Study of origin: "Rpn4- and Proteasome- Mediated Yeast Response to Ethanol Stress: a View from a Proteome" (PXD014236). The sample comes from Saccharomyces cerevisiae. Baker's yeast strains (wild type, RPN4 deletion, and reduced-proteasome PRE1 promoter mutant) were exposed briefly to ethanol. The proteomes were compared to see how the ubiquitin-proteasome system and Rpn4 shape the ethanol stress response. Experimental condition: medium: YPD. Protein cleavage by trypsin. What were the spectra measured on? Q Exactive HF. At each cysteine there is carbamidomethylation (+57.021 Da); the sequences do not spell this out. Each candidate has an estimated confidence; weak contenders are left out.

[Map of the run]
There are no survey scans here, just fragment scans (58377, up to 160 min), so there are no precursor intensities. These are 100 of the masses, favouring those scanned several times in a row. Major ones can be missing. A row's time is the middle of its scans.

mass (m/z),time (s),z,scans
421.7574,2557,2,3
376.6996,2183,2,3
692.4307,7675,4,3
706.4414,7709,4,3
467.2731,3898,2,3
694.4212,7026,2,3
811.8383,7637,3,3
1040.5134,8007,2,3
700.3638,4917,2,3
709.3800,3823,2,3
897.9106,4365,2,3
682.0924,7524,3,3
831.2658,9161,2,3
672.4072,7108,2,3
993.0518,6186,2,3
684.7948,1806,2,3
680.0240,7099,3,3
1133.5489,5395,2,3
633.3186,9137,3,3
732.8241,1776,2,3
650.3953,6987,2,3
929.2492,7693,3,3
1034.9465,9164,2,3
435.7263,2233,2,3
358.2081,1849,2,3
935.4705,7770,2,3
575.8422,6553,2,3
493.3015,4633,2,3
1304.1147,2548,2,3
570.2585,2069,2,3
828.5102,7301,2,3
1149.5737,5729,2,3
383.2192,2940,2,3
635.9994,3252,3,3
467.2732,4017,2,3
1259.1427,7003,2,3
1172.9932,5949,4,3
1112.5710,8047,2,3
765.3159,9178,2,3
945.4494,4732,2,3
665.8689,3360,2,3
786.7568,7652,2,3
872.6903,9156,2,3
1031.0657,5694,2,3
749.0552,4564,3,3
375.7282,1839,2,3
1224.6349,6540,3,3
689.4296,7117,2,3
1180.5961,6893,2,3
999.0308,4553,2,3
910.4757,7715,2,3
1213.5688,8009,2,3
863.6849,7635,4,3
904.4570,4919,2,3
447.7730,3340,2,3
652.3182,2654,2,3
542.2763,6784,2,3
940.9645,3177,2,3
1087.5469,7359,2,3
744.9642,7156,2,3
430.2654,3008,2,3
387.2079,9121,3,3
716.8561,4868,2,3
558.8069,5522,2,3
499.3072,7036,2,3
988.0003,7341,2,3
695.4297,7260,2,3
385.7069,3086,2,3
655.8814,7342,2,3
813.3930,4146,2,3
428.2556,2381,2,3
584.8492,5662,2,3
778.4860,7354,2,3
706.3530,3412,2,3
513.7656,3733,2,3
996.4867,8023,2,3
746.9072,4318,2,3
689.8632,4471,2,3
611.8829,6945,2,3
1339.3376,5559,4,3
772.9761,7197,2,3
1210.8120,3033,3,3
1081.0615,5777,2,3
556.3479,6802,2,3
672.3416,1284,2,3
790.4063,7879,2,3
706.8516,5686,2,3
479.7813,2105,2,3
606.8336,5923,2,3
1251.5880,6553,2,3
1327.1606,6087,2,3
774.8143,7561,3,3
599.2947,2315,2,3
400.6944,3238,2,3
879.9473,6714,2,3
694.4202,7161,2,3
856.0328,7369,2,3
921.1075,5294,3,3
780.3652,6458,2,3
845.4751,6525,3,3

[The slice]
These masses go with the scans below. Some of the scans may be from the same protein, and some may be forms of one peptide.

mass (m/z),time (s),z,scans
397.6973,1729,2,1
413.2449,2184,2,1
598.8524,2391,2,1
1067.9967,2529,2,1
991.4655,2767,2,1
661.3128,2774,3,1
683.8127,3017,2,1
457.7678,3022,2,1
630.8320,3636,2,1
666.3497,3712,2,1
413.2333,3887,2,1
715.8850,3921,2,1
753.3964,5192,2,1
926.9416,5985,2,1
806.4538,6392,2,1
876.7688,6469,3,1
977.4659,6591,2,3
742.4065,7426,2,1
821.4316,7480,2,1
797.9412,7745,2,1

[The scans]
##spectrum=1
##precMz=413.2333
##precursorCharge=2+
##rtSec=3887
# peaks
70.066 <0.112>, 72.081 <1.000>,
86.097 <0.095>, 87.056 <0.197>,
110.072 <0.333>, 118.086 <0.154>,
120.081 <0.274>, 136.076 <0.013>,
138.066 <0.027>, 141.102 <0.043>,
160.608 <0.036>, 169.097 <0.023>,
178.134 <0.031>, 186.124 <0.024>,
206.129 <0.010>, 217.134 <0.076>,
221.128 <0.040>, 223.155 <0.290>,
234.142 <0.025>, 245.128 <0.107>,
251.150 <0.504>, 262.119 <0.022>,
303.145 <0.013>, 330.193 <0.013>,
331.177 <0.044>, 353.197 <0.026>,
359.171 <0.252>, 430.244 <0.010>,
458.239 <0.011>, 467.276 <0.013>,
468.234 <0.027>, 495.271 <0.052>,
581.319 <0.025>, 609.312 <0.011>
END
Ions assigned: 70.066 (immonium P); 72.081 (immonium V); 86.097 (immonium L/I); 87.056 (immonium N); 110.072 (immonium H); 118.086 (y1); 120.081 (immonium F); 217.134 (int PF-CO); 223.155 (a2); 245.128 (int PF); 251.150 (b2); 262.119 (int FN); 330.193 (b3-H2O); 359.171 (int PFN); 458.239 (int PFNV); 467.276 (a4); 495.271 (b4); 581.319 (a5); 609.312 (b5)
Matches: {"HLPFNVV": "95%"}

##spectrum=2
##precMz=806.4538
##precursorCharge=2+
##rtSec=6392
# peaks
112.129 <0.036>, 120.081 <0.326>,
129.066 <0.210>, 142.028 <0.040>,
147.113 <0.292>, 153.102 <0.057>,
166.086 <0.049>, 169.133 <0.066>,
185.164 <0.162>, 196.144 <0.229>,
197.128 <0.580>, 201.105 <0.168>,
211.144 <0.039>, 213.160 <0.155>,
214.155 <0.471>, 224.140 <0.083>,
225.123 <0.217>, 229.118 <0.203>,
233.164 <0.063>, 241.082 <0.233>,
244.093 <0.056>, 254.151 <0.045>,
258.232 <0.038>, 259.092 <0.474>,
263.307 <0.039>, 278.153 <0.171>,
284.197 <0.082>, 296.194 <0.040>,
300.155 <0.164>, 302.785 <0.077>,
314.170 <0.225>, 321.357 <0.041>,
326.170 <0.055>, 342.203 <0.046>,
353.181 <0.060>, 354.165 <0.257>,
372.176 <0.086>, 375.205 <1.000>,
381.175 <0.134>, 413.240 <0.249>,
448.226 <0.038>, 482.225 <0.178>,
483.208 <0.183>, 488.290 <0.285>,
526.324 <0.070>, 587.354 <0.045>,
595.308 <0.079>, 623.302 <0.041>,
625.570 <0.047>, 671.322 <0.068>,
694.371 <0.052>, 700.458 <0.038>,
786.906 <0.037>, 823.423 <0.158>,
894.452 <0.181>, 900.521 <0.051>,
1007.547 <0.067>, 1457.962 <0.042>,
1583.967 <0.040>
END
Ions assigned: 147.113 (y1); 185.164 (int LV-CO); 211.144 (int LP); 213.160 (int LV); 214.155 (a2); 224.140 (b2-H2O); 225.123 (b2-NH3); 229.118 (int VE); 241.082 (int EE-H2O); 259.092 (int EE); 278.153 (y2); 284.197 (int AIV); 300.155 (int VEA); 314.170 (int EAI); 342.203 (int ELV); 353.181 (b3-H2O); 354.165 (b3-NH3); 372.176 (int IEE); 375.205 (y3); 413.240 (int LVEA); 482.225 (b4-H2O); 483.208 (b4-NH3); 488.290 (y4); 587.354 (y5); 595.308 (b5-H2O); 694.371 (b6-H2O); 823.423 (b7-H2O); 894.452 (b8-H2O); 900.521 (y8); 1007.547 (b9-H2O)
Matches: {"QIEELVEAIVLPMK": "90%"}

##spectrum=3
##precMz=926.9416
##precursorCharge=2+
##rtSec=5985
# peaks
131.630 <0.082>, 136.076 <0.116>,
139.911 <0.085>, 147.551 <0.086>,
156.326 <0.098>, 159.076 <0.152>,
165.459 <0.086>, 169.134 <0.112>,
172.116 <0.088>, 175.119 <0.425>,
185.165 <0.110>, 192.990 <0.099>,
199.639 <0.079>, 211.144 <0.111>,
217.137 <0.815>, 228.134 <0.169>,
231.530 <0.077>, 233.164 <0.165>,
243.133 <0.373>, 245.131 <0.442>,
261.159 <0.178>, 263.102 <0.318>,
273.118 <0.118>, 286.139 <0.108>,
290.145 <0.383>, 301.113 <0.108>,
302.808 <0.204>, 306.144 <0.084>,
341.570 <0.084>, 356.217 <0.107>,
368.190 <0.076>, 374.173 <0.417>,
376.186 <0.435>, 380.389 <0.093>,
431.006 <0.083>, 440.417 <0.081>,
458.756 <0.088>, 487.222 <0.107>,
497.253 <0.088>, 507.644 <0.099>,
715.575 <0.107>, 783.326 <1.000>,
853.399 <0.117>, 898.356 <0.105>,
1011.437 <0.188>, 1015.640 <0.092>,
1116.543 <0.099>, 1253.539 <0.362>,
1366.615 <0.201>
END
Ions assigned: 175.119 (y1); 217.137 (a2); 228.134 (int LN); 243.133 (int LE); 245.131 (b2); 273.118 (y2-NH3); 286.139 (int LDG); 290.145 (y2); 356.217 (int LEL); 374.173 (b3); 783.326 (y7); 898.356 (y8); 1011.437 (y9); 1253.539 (y11); 1366.615 (y12)
Matches: {"MLELLNQLDGFSSDDR": "99%"}

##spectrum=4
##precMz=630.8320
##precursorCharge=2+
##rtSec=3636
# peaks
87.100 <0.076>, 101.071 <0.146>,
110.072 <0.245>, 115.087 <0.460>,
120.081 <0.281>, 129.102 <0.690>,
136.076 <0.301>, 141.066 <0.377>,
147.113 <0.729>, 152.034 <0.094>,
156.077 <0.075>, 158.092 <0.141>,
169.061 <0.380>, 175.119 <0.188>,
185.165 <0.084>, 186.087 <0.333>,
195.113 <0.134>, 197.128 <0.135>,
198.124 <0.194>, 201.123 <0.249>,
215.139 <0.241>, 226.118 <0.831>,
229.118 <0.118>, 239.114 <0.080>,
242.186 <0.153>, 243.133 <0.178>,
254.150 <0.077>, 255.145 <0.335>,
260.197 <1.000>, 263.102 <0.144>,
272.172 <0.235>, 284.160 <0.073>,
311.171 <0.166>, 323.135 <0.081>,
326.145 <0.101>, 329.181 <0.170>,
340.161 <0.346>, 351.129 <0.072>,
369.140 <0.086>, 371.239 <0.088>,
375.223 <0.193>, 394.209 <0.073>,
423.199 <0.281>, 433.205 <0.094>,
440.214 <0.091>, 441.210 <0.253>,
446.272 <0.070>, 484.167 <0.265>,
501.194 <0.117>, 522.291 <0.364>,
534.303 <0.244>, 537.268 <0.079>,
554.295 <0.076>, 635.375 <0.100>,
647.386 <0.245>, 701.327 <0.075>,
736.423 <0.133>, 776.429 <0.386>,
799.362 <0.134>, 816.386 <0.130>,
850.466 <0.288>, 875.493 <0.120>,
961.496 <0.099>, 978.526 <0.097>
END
Ions assigned: 101.071 (immonium Q); 120.081 (immonium F); 129.102 (y1-H2O); 147.113 (y1); 158.092 (a2); 169.061 (b2-NH3); 186.087 (b2); 242.186 (y2-H2O); 255.145 (a3); 260.197 (y2); 311.171 (int NTI-H2O); 329.181 (int NTI); 340.161 (int NPQ); 375.223 (y3); 441.210 (int PQNT); 522.291 (y4); 554.295 (int PQNTI); 635.375 (y5); 736.423 (y6); 850.466 (y7); 961.496 (y8-NH3); 978.526 (y8)
Matches: {"ANPQNTIFDIK": "99%"}

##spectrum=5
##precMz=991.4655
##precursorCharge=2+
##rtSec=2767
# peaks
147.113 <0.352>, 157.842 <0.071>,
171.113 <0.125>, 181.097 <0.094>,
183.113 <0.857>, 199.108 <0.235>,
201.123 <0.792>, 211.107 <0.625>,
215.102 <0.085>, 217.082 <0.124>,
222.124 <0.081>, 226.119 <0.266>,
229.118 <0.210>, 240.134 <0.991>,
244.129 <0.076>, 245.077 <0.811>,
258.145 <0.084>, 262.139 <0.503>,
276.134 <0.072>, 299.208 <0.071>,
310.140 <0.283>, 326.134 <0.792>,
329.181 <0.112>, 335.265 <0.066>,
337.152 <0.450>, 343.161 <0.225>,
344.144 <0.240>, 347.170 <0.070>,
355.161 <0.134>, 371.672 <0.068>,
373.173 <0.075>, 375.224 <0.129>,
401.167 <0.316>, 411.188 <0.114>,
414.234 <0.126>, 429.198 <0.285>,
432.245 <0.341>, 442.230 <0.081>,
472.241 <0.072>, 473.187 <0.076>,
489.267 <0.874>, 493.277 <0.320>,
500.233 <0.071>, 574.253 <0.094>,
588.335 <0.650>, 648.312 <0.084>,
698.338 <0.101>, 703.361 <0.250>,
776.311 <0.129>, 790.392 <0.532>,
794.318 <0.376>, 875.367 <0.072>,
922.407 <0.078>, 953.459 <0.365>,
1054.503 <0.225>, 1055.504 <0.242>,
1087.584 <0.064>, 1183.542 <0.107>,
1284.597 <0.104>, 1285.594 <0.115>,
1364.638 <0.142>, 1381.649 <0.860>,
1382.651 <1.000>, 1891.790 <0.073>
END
Ions assigned: 147.113 (y1); 171.113 (int GL); 181.097 (int PT-H2O); 199.108 (int PT); 201.123 (a2); 211.107 (b2-H2O); 215.102 (int VD); 217.082 (int DE-CO); 229.118 (b2); 240.134 (int EK-H2O); 244.129 (y2-H2O); 245.077 (int DE); 258.145 (int EK); 262.139 (y2); 326.134 (b3-H2O); 343.161 (int GGLD); 344.144 (b3); 355.161 (int DEK-H2O); 373.173 (int DEK); 375.224 (y3); 414.234 (y4-H2O); 429.198 (int PTET); 432.245 (y4); 472.241 (y5-NH3); 473.187 (b4); 489.267 (y5); 588.335 (y6); 698.338 (b6); 703.361 (y7); 790.392 (y8); 953.459 (y9); 1054.503 (y10); 1055.504 (y10 isotope); 1183.542 (y11); 1284.597 (y12); 1285.594 (y12 isotope); 1381.649 (y13); 1382.651 (y13 isotope)
Matches: {"EVDEKPTETYSDVGGLDK": "99%"}

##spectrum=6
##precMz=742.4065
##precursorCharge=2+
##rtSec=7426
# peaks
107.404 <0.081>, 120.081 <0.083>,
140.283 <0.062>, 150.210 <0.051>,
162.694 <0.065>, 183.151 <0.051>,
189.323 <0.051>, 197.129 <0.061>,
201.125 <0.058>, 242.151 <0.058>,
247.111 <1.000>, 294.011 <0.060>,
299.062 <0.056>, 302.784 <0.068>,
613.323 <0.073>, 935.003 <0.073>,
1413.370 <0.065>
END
Ions assigned: 242.151 (b2); 247.111 (y2); 613.323 (b5)
Matches: {"QIEELVEAIVLPM": "70%"}

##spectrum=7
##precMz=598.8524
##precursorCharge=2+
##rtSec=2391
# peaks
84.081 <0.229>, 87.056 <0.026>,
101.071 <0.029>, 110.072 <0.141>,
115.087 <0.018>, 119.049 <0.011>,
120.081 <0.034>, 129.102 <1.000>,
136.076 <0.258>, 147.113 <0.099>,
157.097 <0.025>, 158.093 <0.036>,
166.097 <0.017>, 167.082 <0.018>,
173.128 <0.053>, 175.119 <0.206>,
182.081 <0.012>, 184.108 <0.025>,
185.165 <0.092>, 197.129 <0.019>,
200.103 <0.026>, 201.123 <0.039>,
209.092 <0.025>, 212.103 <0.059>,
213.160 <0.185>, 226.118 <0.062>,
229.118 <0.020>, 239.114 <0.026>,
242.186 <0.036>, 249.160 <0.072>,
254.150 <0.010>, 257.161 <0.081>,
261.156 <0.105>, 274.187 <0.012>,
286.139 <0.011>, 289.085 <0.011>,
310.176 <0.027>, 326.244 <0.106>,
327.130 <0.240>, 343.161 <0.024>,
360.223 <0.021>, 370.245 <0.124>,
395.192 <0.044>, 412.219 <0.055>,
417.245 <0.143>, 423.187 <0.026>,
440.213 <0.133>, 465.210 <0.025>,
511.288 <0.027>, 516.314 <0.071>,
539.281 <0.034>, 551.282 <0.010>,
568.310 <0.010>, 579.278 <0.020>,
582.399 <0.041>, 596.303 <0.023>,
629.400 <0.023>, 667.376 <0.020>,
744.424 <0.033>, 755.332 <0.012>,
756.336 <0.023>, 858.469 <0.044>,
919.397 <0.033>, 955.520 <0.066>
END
Ions assigned: 84.081 (immonium K-NH3); 87.056 (immonium N); 129.102 (y1-H2O); 147.113 (y1); 242.186 (b2); 261.156 (y2); 360.223 (y3); 417.245 (y4); 516.314 (y5); 551.282 (b5-NH3); 568.310 (b5); 629.400 (y6); 744.424 (y7); 858.469 (y8); 955.520 (y9)
Matches: {"LKPNDLVGVNK": "90%"}

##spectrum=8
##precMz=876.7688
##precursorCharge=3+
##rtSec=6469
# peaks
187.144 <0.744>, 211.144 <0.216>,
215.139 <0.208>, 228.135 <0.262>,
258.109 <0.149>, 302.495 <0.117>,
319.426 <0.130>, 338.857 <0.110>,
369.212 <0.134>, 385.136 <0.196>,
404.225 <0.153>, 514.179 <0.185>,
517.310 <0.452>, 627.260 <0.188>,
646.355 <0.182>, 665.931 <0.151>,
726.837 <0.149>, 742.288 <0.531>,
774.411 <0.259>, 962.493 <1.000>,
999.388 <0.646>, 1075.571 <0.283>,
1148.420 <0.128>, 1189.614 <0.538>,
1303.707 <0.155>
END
Ions assigned: 187.144 (a2); 211.144 (int LP); 215.139 (b2); 228.135 (int LN); 258.109 (int QE); 369.212 (b4); 385.136 (int PGDD); 404.225 (y3); 514.179 (int PGDDE); 517.310 (y4); 627.260 (int PGDDEL); 646.355 (y5); 774.411 (y6); 962.493 (y8); 1075.571 (y9); 1189.614 (y10)
Matches: {"TLPGDDELDQEILNLSTQELQTR": "90%"}

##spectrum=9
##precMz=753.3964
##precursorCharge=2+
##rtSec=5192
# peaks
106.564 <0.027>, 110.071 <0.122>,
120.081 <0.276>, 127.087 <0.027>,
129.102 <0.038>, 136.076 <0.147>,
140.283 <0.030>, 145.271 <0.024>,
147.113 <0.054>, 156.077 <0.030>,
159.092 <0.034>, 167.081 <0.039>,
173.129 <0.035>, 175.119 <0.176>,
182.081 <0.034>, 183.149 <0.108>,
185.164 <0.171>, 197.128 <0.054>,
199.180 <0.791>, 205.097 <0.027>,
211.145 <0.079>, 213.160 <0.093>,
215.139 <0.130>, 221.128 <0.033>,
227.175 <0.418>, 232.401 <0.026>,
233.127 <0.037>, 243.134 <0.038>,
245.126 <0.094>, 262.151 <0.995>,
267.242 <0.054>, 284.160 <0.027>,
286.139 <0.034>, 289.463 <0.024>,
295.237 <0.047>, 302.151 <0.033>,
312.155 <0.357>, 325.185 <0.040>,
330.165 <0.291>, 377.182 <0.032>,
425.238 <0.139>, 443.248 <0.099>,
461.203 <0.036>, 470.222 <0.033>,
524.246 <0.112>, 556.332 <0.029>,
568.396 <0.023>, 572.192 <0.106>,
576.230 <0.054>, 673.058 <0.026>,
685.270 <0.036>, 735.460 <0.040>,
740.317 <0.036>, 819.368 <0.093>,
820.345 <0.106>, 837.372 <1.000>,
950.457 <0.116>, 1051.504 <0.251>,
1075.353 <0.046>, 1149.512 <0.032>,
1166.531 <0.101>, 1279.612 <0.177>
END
Ions assigned: 120.081 (immonium F); 175.119 (y1); 183.149 (int LP-CO); 197.128 (int TL-H2O); 199.180 (a2); 211.145 (int LP); 215.139 (int TL); 227.175 (b2); 245.126 (y2-NH3); 262.151 (y2); 312.155 (int LDT-H2O); 330.165 (int LDT); 377.182 (y3); 443.248 (int ILDT); 461.203 (int PSEF); 524.246 (y4); 556.332 (b5); 576.230 (int PSEFD); 740.317 (y6); 819.368 (y7-H2O); 820.345 (y7-NH3); 837.372 (y7); 950.457 (y8); 1051.504 (y9); 1149.512 (y10-NH3); 1166.531 (y10); 1279.612 (y11)
Matches: {"LILDTLPSEFDSR": "99%"}

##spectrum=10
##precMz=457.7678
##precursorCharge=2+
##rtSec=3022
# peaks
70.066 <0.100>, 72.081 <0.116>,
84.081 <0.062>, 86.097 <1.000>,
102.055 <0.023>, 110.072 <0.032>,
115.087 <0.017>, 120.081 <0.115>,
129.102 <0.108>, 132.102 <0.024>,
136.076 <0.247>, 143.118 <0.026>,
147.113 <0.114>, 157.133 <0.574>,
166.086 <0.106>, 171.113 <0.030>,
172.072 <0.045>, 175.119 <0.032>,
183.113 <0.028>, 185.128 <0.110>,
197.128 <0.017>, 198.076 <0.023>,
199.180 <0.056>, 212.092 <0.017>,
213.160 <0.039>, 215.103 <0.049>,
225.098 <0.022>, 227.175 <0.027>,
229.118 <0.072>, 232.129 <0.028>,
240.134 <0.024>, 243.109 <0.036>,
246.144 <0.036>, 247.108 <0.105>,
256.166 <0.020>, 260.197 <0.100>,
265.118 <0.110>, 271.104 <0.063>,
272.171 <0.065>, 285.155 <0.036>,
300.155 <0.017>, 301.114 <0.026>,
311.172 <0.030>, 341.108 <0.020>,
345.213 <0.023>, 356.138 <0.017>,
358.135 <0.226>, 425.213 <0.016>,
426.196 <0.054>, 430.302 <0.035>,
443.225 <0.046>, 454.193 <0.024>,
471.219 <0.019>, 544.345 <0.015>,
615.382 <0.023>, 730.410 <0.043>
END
Ions assigned: 84.081 (immonium K-NH3); 86.097 (immonium L/I); 129.102 (y1-H2O); 143.118 (int GI-CO); 147.113 (y1); 157.133 (a2); 171.113 (int GI); 172.072 (int NG); 185.128 (b2); 199.180 (int IL-CO); 227.175 (int IL); 229.118 (int LD); 243.109 (int ANG); 260.197 (y2); 285.155 (int NGI); 300.155 (b3); 301.114 (int DAN); 358.135 (int DANG); 430.302 (y4); 544.345 (y5); 615.382 (y6); 730.410 (y7)
Matches: {"ALDANGILK": "85%"}

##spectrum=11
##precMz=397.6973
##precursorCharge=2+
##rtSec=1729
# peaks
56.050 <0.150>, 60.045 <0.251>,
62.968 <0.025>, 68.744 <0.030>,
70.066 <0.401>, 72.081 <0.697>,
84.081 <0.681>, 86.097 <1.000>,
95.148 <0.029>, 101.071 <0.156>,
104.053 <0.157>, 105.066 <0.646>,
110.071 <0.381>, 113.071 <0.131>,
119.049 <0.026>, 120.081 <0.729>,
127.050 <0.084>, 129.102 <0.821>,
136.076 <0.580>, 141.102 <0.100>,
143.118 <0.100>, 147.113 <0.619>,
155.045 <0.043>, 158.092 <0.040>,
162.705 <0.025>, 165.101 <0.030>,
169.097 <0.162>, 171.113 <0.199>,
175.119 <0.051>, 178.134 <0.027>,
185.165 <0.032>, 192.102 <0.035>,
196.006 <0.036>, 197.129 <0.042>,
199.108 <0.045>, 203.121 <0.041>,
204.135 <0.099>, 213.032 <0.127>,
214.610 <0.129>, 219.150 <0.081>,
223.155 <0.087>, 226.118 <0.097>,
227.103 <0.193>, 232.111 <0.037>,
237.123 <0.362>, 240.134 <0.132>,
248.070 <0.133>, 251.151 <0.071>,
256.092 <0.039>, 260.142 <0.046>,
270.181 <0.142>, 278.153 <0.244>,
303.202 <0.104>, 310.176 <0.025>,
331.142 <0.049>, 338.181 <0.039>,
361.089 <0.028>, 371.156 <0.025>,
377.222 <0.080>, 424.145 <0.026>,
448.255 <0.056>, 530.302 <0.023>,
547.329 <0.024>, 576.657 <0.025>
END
Ions assigned: 60.045 (a1); 72.081 (immonium V); 84.081 (immonium K-NH3); 104.053 (immonium M); 129.102 (y1-H2O); 147.113 (y1); 248.070 (b2); 260.142 (y2-H2O); 270.181 (int VAV); 278.153 (y2); 331.142 (int CVA); 377.222 (y3); 448.255 (y4); 530.302 (y5-NH3); 547.329 (y5)
Matches: {"SCVAVMK": "85%"}

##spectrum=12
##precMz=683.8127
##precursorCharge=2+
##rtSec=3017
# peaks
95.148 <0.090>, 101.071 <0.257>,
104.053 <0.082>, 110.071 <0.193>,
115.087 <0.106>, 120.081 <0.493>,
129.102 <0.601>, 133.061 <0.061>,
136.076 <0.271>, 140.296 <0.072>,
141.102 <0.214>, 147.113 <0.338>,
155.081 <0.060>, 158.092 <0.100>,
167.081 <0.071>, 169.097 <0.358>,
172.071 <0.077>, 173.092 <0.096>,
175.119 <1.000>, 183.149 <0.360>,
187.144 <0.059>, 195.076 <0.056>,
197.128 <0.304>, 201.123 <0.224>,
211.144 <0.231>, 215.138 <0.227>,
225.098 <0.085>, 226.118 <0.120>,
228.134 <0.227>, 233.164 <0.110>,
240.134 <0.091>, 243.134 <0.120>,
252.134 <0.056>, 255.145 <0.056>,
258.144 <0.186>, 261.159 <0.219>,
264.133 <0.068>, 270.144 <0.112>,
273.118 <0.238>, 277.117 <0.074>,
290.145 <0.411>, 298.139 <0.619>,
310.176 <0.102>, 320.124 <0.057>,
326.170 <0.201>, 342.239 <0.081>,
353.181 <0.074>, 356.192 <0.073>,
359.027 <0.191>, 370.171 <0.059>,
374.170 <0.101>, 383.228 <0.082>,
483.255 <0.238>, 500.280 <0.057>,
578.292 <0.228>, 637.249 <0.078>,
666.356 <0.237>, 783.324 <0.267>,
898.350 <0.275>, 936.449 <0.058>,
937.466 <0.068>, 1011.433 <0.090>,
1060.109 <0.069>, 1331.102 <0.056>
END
Compared with scan 3, this peptide measures about 486.26 Da lighter. Shared peaks include that scan's y1, y2, y7, y8 and y9.
Ions assigned: 101.071 (immonium Q); 120.081 (immonium F); 158.092 (y1-NH3); 175.119 (y1); 228.134 (b2); 273.118 (y2-NH3); 290.145 (y2); 320.124 (int DGF); 356.192 (b3); 783.324 (y7); 898.350 (y8); 1011.433 (y9)
Matches: {"LNQLDGFSSDDR": "99%"}

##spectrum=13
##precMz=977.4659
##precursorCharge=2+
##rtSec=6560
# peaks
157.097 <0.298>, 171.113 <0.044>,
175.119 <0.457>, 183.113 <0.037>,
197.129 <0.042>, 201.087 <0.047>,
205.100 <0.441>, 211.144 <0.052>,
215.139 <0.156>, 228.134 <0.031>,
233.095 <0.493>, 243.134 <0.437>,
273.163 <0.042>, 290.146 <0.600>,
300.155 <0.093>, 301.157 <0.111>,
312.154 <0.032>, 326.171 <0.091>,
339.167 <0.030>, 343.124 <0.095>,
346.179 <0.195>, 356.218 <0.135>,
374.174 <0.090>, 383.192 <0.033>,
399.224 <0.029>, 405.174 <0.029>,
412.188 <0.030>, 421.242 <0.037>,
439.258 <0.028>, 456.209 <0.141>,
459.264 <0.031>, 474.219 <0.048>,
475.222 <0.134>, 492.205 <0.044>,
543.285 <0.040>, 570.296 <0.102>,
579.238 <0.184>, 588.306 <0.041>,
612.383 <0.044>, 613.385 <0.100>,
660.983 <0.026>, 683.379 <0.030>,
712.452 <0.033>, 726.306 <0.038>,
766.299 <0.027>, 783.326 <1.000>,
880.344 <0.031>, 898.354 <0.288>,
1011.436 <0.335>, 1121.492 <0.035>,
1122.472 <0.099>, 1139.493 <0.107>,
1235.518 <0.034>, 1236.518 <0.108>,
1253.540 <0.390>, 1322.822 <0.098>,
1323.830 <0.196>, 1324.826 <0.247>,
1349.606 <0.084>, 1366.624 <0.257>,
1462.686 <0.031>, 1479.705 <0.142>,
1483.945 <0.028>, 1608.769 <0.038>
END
Relative to scan 3, this peptide measures about 101.05 Da heavier. Shared peaks include scan 3's y1, y2, y7, y8, y9, y11 and y12. Moved by the same mass: that scan's b2 to 346.179 (b3 here), b3 to 475.222 (b4 here).
Ions assigned: 175.119 (y1); 205.100 (a2); 215.139 (int LE-CO); 228.134 (int LN); 233.095 (b2); 243.134 (int LE); 290.146 (y2); 346.179 (b3); 356.218 (int LEL); 374.174 (int MLE); 405.174 (y3); 475.222 (b4); 492.205 (y4); 570.296 (b5-H2O); 579.238 (y5); 588.306 (b5); 683.379 (b6-H2O); 726.306 (y6); 766.299 (y7-NH3); 783.326 (y7); 880.344 (y8-H2O); 898.354 (y8); 1011.436 (y9); 1121.492 (y10-H2O); 1122.472 (y10-NH3); 1139.493 (y10); 1235.518 (y11-H2O); 1236.518 (y11-NH3); 1253.540 (y11); 1349.606 (y12-NH3); 1366.624 (y12); 1462.686 (y13-NH3); 1479.705 (y13)
Matches: {"TMLELLNQLDGFSSDDR": "99%"}

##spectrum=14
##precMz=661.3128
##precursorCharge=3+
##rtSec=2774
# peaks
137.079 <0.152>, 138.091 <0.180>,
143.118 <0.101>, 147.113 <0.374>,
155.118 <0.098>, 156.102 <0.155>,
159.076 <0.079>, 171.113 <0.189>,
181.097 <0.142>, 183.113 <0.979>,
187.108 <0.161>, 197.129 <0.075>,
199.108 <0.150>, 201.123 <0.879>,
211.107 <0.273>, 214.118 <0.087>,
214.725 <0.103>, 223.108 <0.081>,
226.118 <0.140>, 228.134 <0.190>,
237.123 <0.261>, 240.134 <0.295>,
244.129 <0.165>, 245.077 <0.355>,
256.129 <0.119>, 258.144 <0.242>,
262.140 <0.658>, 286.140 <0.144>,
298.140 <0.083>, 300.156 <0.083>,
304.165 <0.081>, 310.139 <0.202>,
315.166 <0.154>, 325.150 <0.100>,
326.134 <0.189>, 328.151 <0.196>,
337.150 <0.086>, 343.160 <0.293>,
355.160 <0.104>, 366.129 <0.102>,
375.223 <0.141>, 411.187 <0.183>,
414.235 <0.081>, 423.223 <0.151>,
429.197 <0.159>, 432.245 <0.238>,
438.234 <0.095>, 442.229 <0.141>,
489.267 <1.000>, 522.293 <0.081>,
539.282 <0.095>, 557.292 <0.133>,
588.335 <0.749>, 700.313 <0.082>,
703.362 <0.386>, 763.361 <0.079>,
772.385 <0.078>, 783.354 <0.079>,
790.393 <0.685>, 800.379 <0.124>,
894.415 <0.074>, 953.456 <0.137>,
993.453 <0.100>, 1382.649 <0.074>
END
Same neutral mass as scan 5, in a different charge state and at about the same time. The peaks in common include that scan's y2, y3, y4, y5, y6, y7, y8 and y9.
Ions assigned: 143.118 (int GL-CO); 147.113 (y1); 171.113 (int GL); 181.097 (int PT-H2O); 199.108 (int PT); 201.123 (a2); 211.107 (b2-H2O); 214.118 (int VGG); 228.134 (int GGL); 240.134 (int EK-H2O); 244.129 (y2-H2O); 245.077 (int DE); 258.144 (int EK); 262.140 (y2); 286.140 (int GLD); 310.139 (int PTE-H2O); 326.134 (b3-H2O); 328.151 (int PTE); 343.160 (int GGLD); 366.129 (int YSD); 375.223 (y3); 414.235 (y4-H2O); 429.197 (int PTET); 432.245 (y4); 489.267 (y5); 588.335 (y6); 703.362 (y7); 772.385 (y8-H2O); 790.393 (y8); 953.456 (y9)
Matches: {"EVDEKPTETYSDVGGLDK": "99%"}

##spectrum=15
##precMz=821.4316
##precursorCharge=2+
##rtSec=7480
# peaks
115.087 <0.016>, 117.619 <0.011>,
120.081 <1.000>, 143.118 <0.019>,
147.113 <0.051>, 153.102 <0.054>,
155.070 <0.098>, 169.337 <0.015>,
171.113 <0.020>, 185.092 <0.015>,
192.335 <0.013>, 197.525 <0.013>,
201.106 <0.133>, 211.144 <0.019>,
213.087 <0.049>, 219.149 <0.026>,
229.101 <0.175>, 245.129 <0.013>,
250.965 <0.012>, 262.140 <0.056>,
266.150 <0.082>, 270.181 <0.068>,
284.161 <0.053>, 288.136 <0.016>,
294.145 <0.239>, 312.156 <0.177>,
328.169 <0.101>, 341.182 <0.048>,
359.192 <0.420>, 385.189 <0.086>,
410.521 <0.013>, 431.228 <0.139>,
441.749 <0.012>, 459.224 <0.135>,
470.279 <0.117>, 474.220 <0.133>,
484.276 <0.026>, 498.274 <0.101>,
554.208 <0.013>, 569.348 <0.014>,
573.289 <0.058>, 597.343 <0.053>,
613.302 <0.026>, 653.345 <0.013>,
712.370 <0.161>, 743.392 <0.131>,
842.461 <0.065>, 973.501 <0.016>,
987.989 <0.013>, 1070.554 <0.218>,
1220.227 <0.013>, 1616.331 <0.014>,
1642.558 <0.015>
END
Ions assigned: 120.081 (immonium F); 143.118 (int GL-CO); 147.113 (y1); 171.113 (int GL); 185.092 (a2); 201.106 (int PM-CO); 211.144 (int LP); 213.087 (b2); 229.101 (int PM); 262.140 (y2); 270.181 (int VGL); 284.161 (a3); 288.136 (int MVG); 294.145 (b3-H2O); 312.156 (b3); 328.169 (int PMV); 341.182 (y3-H2O); 359.192 (y3); 385.189 (int PMVG); 431.228 (a4); 459.224 (b4); 474.220 (y4); 498.274 (int PMVGL); 573.289 (y5); 597.343 (int PMVGLV); 743.392 (y7); 842.461 (y8); 973.501 (y9); 1070.554 (y10)
Matches: {"(pyro)-QTVFLPMVGLVDPDK": "99%"}

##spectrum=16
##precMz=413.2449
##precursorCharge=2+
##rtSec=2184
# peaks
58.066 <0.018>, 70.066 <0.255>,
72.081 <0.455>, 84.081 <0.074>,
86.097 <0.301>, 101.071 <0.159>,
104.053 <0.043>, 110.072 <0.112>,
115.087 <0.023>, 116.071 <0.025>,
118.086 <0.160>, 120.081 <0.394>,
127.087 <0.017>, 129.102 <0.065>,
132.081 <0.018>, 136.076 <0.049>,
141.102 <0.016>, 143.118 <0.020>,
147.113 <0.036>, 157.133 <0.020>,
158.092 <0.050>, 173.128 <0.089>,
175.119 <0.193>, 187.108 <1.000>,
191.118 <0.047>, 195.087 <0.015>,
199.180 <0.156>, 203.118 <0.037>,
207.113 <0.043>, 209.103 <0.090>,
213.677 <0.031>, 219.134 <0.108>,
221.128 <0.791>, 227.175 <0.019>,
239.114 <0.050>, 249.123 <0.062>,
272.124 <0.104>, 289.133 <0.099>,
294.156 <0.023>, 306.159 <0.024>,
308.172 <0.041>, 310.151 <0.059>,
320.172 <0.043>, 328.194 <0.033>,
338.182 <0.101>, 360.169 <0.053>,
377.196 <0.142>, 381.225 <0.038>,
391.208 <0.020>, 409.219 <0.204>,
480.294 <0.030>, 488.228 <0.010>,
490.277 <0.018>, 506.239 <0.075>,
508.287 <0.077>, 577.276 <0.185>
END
Ions assigned: 72.081 (immonium V); 110.072 (immonium H); 118.086 (y1); 173.128 (a2); 219.134 (y2); 308.172 (int HAV); 310.151 (int THA); 320.172 (b3-H2O); 338.182 (b3); 381.225 (a4); 391.208 (b4-H2O); 409.219 (b4); 480.294 (a5); 490.277 (b5-H2O); 508.287 (b5)
Matches: {"VTHAVVTV": "80%"}

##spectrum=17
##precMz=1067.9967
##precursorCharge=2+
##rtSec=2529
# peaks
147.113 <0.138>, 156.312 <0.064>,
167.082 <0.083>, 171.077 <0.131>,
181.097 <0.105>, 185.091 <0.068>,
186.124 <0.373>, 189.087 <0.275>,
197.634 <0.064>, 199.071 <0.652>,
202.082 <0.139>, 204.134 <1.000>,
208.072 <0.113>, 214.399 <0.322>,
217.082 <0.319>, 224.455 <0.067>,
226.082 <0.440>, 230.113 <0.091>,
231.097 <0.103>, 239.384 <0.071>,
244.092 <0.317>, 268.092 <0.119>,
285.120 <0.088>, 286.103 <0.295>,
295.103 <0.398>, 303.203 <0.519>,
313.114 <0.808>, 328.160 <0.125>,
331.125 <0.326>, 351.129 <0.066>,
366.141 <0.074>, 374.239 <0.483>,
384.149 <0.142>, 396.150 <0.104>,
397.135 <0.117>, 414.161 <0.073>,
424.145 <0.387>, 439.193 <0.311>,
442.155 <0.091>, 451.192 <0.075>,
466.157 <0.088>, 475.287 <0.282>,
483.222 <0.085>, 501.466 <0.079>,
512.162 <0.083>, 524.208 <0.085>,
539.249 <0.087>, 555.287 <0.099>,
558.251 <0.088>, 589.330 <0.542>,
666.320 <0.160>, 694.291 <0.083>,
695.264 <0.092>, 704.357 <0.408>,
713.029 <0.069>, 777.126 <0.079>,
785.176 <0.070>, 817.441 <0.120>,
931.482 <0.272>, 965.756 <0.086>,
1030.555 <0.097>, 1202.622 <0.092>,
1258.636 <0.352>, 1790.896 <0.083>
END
Ions assigned: 147.113 (y1); 171.077 (int ST-H2O); 186.124 (y2-H2O); 189.087 (int ST); 199.071 (int SE-H2O); 202.082 (int NS); 204.134 (y2); 217.082 (int SE); 226.082 (b2-H2O); 230.113 (int TQ); 244.092 (b2); 303.203 (y3); 313.114 (b3-H2O); 328.160 (int NVN); 331.125 (b3); 374.239 (y4); 442.155 (b4-H2O); 475.287 (y5); 589.330 (y6); 704.357 (y7); 817.441 (y8); 931.482 (y9); 1030.555 (y10); 1258.636 (y13)
Matches: {"ENSESTTQGGNVNLDNTAVGK": "99%"}

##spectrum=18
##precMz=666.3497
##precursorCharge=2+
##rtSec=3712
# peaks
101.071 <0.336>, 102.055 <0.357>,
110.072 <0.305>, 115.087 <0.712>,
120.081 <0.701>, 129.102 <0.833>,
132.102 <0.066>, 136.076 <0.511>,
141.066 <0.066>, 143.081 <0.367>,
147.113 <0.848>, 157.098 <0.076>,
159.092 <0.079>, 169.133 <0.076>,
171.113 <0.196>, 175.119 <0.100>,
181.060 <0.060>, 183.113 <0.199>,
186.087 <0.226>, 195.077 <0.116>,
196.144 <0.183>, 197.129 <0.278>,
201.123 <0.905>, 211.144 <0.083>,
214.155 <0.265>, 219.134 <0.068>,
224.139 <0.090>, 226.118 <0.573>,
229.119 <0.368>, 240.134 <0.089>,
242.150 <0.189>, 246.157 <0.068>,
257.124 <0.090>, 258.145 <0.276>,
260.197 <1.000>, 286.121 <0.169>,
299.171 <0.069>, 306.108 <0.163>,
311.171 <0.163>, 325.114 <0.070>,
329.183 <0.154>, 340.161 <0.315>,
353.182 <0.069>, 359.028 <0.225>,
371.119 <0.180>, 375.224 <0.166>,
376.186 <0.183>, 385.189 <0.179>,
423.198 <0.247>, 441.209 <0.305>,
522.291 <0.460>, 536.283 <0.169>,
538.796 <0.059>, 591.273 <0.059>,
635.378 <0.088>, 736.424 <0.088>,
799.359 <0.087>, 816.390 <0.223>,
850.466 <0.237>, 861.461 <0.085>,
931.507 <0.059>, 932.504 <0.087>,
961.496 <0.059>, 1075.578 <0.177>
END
Against scan 4, the neutral mass is about 71.04 Da heavier. The peaks in common include that scan's y1, y2, y3, y4, y5, y6 and y7. Shifted by that mass: scan 4's b2 to 257.124 (b3 here).
Ions assigned: 101.071 (immonium Q); 115.087 (a2); 120.081 (immonium F); 129.102 (y1-H2O); 143.081 (b2); 147.113 (y1); 257.124 (b3); 260.197 (y2); 311.171 (int NTI-H2O); 329.183 (int NTI); 340.161 (int NPQ); 375.224 (y3); 376.186 (int IFD); 441.209 (int PQNT); 522.291 (y4); 635.378 (y5); 736.424 (y6); 850.466 (y7); 961.496 (y8-NH3); 1075.578 (y9)
Matches: {"AANPQNTIFDIK": "99%"}

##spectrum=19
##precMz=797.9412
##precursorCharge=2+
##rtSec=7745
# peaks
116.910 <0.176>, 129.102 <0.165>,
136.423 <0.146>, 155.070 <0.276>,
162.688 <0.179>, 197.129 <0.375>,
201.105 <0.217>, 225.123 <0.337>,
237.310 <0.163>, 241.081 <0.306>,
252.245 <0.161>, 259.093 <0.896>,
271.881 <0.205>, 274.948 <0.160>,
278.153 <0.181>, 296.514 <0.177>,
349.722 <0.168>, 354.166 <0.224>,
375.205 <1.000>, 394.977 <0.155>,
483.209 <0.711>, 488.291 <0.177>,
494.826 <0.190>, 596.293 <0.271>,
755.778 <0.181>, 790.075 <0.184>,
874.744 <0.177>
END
Against scan 2, this peptide measures about 17.03 Da lighter. Shared peaks include scan 2's y2, y3 and y4.
Ions assigned: 129.102 (y1-H2O); 197.129 (a2); 225.123 (b2); 241.081 (int EE-H2O); 259.093 (int EE); 278.153 (y2); 354.166 (b3); 375.205 (y3); 483.209 (b4); 488.291 (y4); 596.293 (b5)
Matches: {"(pyro)-QIEELVEAIVLPMK": "99%"}

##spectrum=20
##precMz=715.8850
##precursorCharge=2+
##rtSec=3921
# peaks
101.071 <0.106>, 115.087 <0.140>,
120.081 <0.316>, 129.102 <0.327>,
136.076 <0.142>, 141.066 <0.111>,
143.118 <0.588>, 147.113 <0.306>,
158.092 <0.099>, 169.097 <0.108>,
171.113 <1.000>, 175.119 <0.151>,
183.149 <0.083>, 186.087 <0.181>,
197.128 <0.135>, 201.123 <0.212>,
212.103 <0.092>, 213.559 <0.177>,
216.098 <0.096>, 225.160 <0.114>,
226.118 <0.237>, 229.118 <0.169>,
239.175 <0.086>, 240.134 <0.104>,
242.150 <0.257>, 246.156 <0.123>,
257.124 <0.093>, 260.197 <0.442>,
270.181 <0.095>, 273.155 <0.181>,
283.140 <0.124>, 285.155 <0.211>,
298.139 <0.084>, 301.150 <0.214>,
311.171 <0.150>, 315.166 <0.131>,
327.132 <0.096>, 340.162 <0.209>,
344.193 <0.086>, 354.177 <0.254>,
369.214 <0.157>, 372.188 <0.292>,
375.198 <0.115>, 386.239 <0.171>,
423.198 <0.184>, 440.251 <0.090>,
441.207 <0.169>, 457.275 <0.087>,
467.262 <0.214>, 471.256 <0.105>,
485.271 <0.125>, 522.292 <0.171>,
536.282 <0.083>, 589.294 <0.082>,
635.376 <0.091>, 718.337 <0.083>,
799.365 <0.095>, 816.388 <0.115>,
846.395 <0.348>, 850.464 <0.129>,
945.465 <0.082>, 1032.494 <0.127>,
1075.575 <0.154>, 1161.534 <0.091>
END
Compared with scan 18, this peptide measures about 99.07 Da heavier. Shared peaks include scan 18's y1, y2, y4, y5, y7 and y9. Shifted by that mass: that scan's b2 to 242.150 (b3 here).
Ions assigned: 101.071 (immonium Q); 120.081 (immonium F); 129.102 (y1-H2O); 143.118 (a2); 147.113 (y1); 171.113 (b2); 242.150 (b3); 257.124 (int AAN); 260.197 (y2); 283.140 (int ANP); 340.162 (int NPQ); 354.177 (int AANP); 441.207 (int PQNT); 522.292 (y4); 635.376 (y5); 850.464 (y7); 1075.575 (y9)
Matches: {"VAANPQNTIFDIK": "99%"}

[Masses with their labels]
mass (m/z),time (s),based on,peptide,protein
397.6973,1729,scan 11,SCVAVMK,KAR2
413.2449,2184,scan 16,VTHAVVTV (uncertain),"KAR2, if the peptide is right"
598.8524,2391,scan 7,LKPNDLVGVNK,RPT5
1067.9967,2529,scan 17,ENSESTTQGGNVNLDNTAVGK,RPT5
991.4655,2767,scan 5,EVDEKPTETYSDVGGLDK,RPT5
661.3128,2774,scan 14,EVDEKPTETYSDVGGLDK,RPT5
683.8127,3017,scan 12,LNQLDGFSSDDR,RPT5
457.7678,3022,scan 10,ALDANGILK,KAR2
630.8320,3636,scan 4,ANPQNTIFDIK,KAR2
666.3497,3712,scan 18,AANPQNTIFDIK,KAR2
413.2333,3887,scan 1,HLPFNVV,KAR2
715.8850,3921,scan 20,VAANPQNTIFDIK,KAR2
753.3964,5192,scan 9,LILDTLPSEFDSR,RPT5
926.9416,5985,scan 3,MLELLNQLDGFSSDDR,RPT5
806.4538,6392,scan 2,QIEELVEAIVLPMK,RPT5
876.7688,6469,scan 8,TLPGDDELDQEILNLSTQELQTR,RPT5
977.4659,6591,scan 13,TMLELLNQLDGFSSDDR,RPT5
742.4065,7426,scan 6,QIEELVEAIVLPM (uncertain),"RPT5, if the peptide is right"
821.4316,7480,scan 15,(pyro)-QTVFLPMVGLVDPDK,RPT5
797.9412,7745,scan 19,(pyro)-QIEELVEAIVLPMK,RPT5

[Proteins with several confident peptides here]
- Scans 1, 4, 10, 11, 18 and 20: 6 peptides of Endoplasmic reticulum chaperone BiP (KAR2, P16474). These scans cover residues 62-68, 105-117, 135-141 and 522-530 of its 682 residues. Scan 16 may belong here too.
- Scans 2, 3, 5, 7, 8, 9, 12, 13, 14, 15, 17 and 19: 10 peptides of 26S proteasome regulatory subunit 6A (RPT5, P33297). These scans cover residues 11-33, 95-115, 125-150, 154-166, 171-202 and 304-320 of its 434 residues. Scan 6 may belong here too.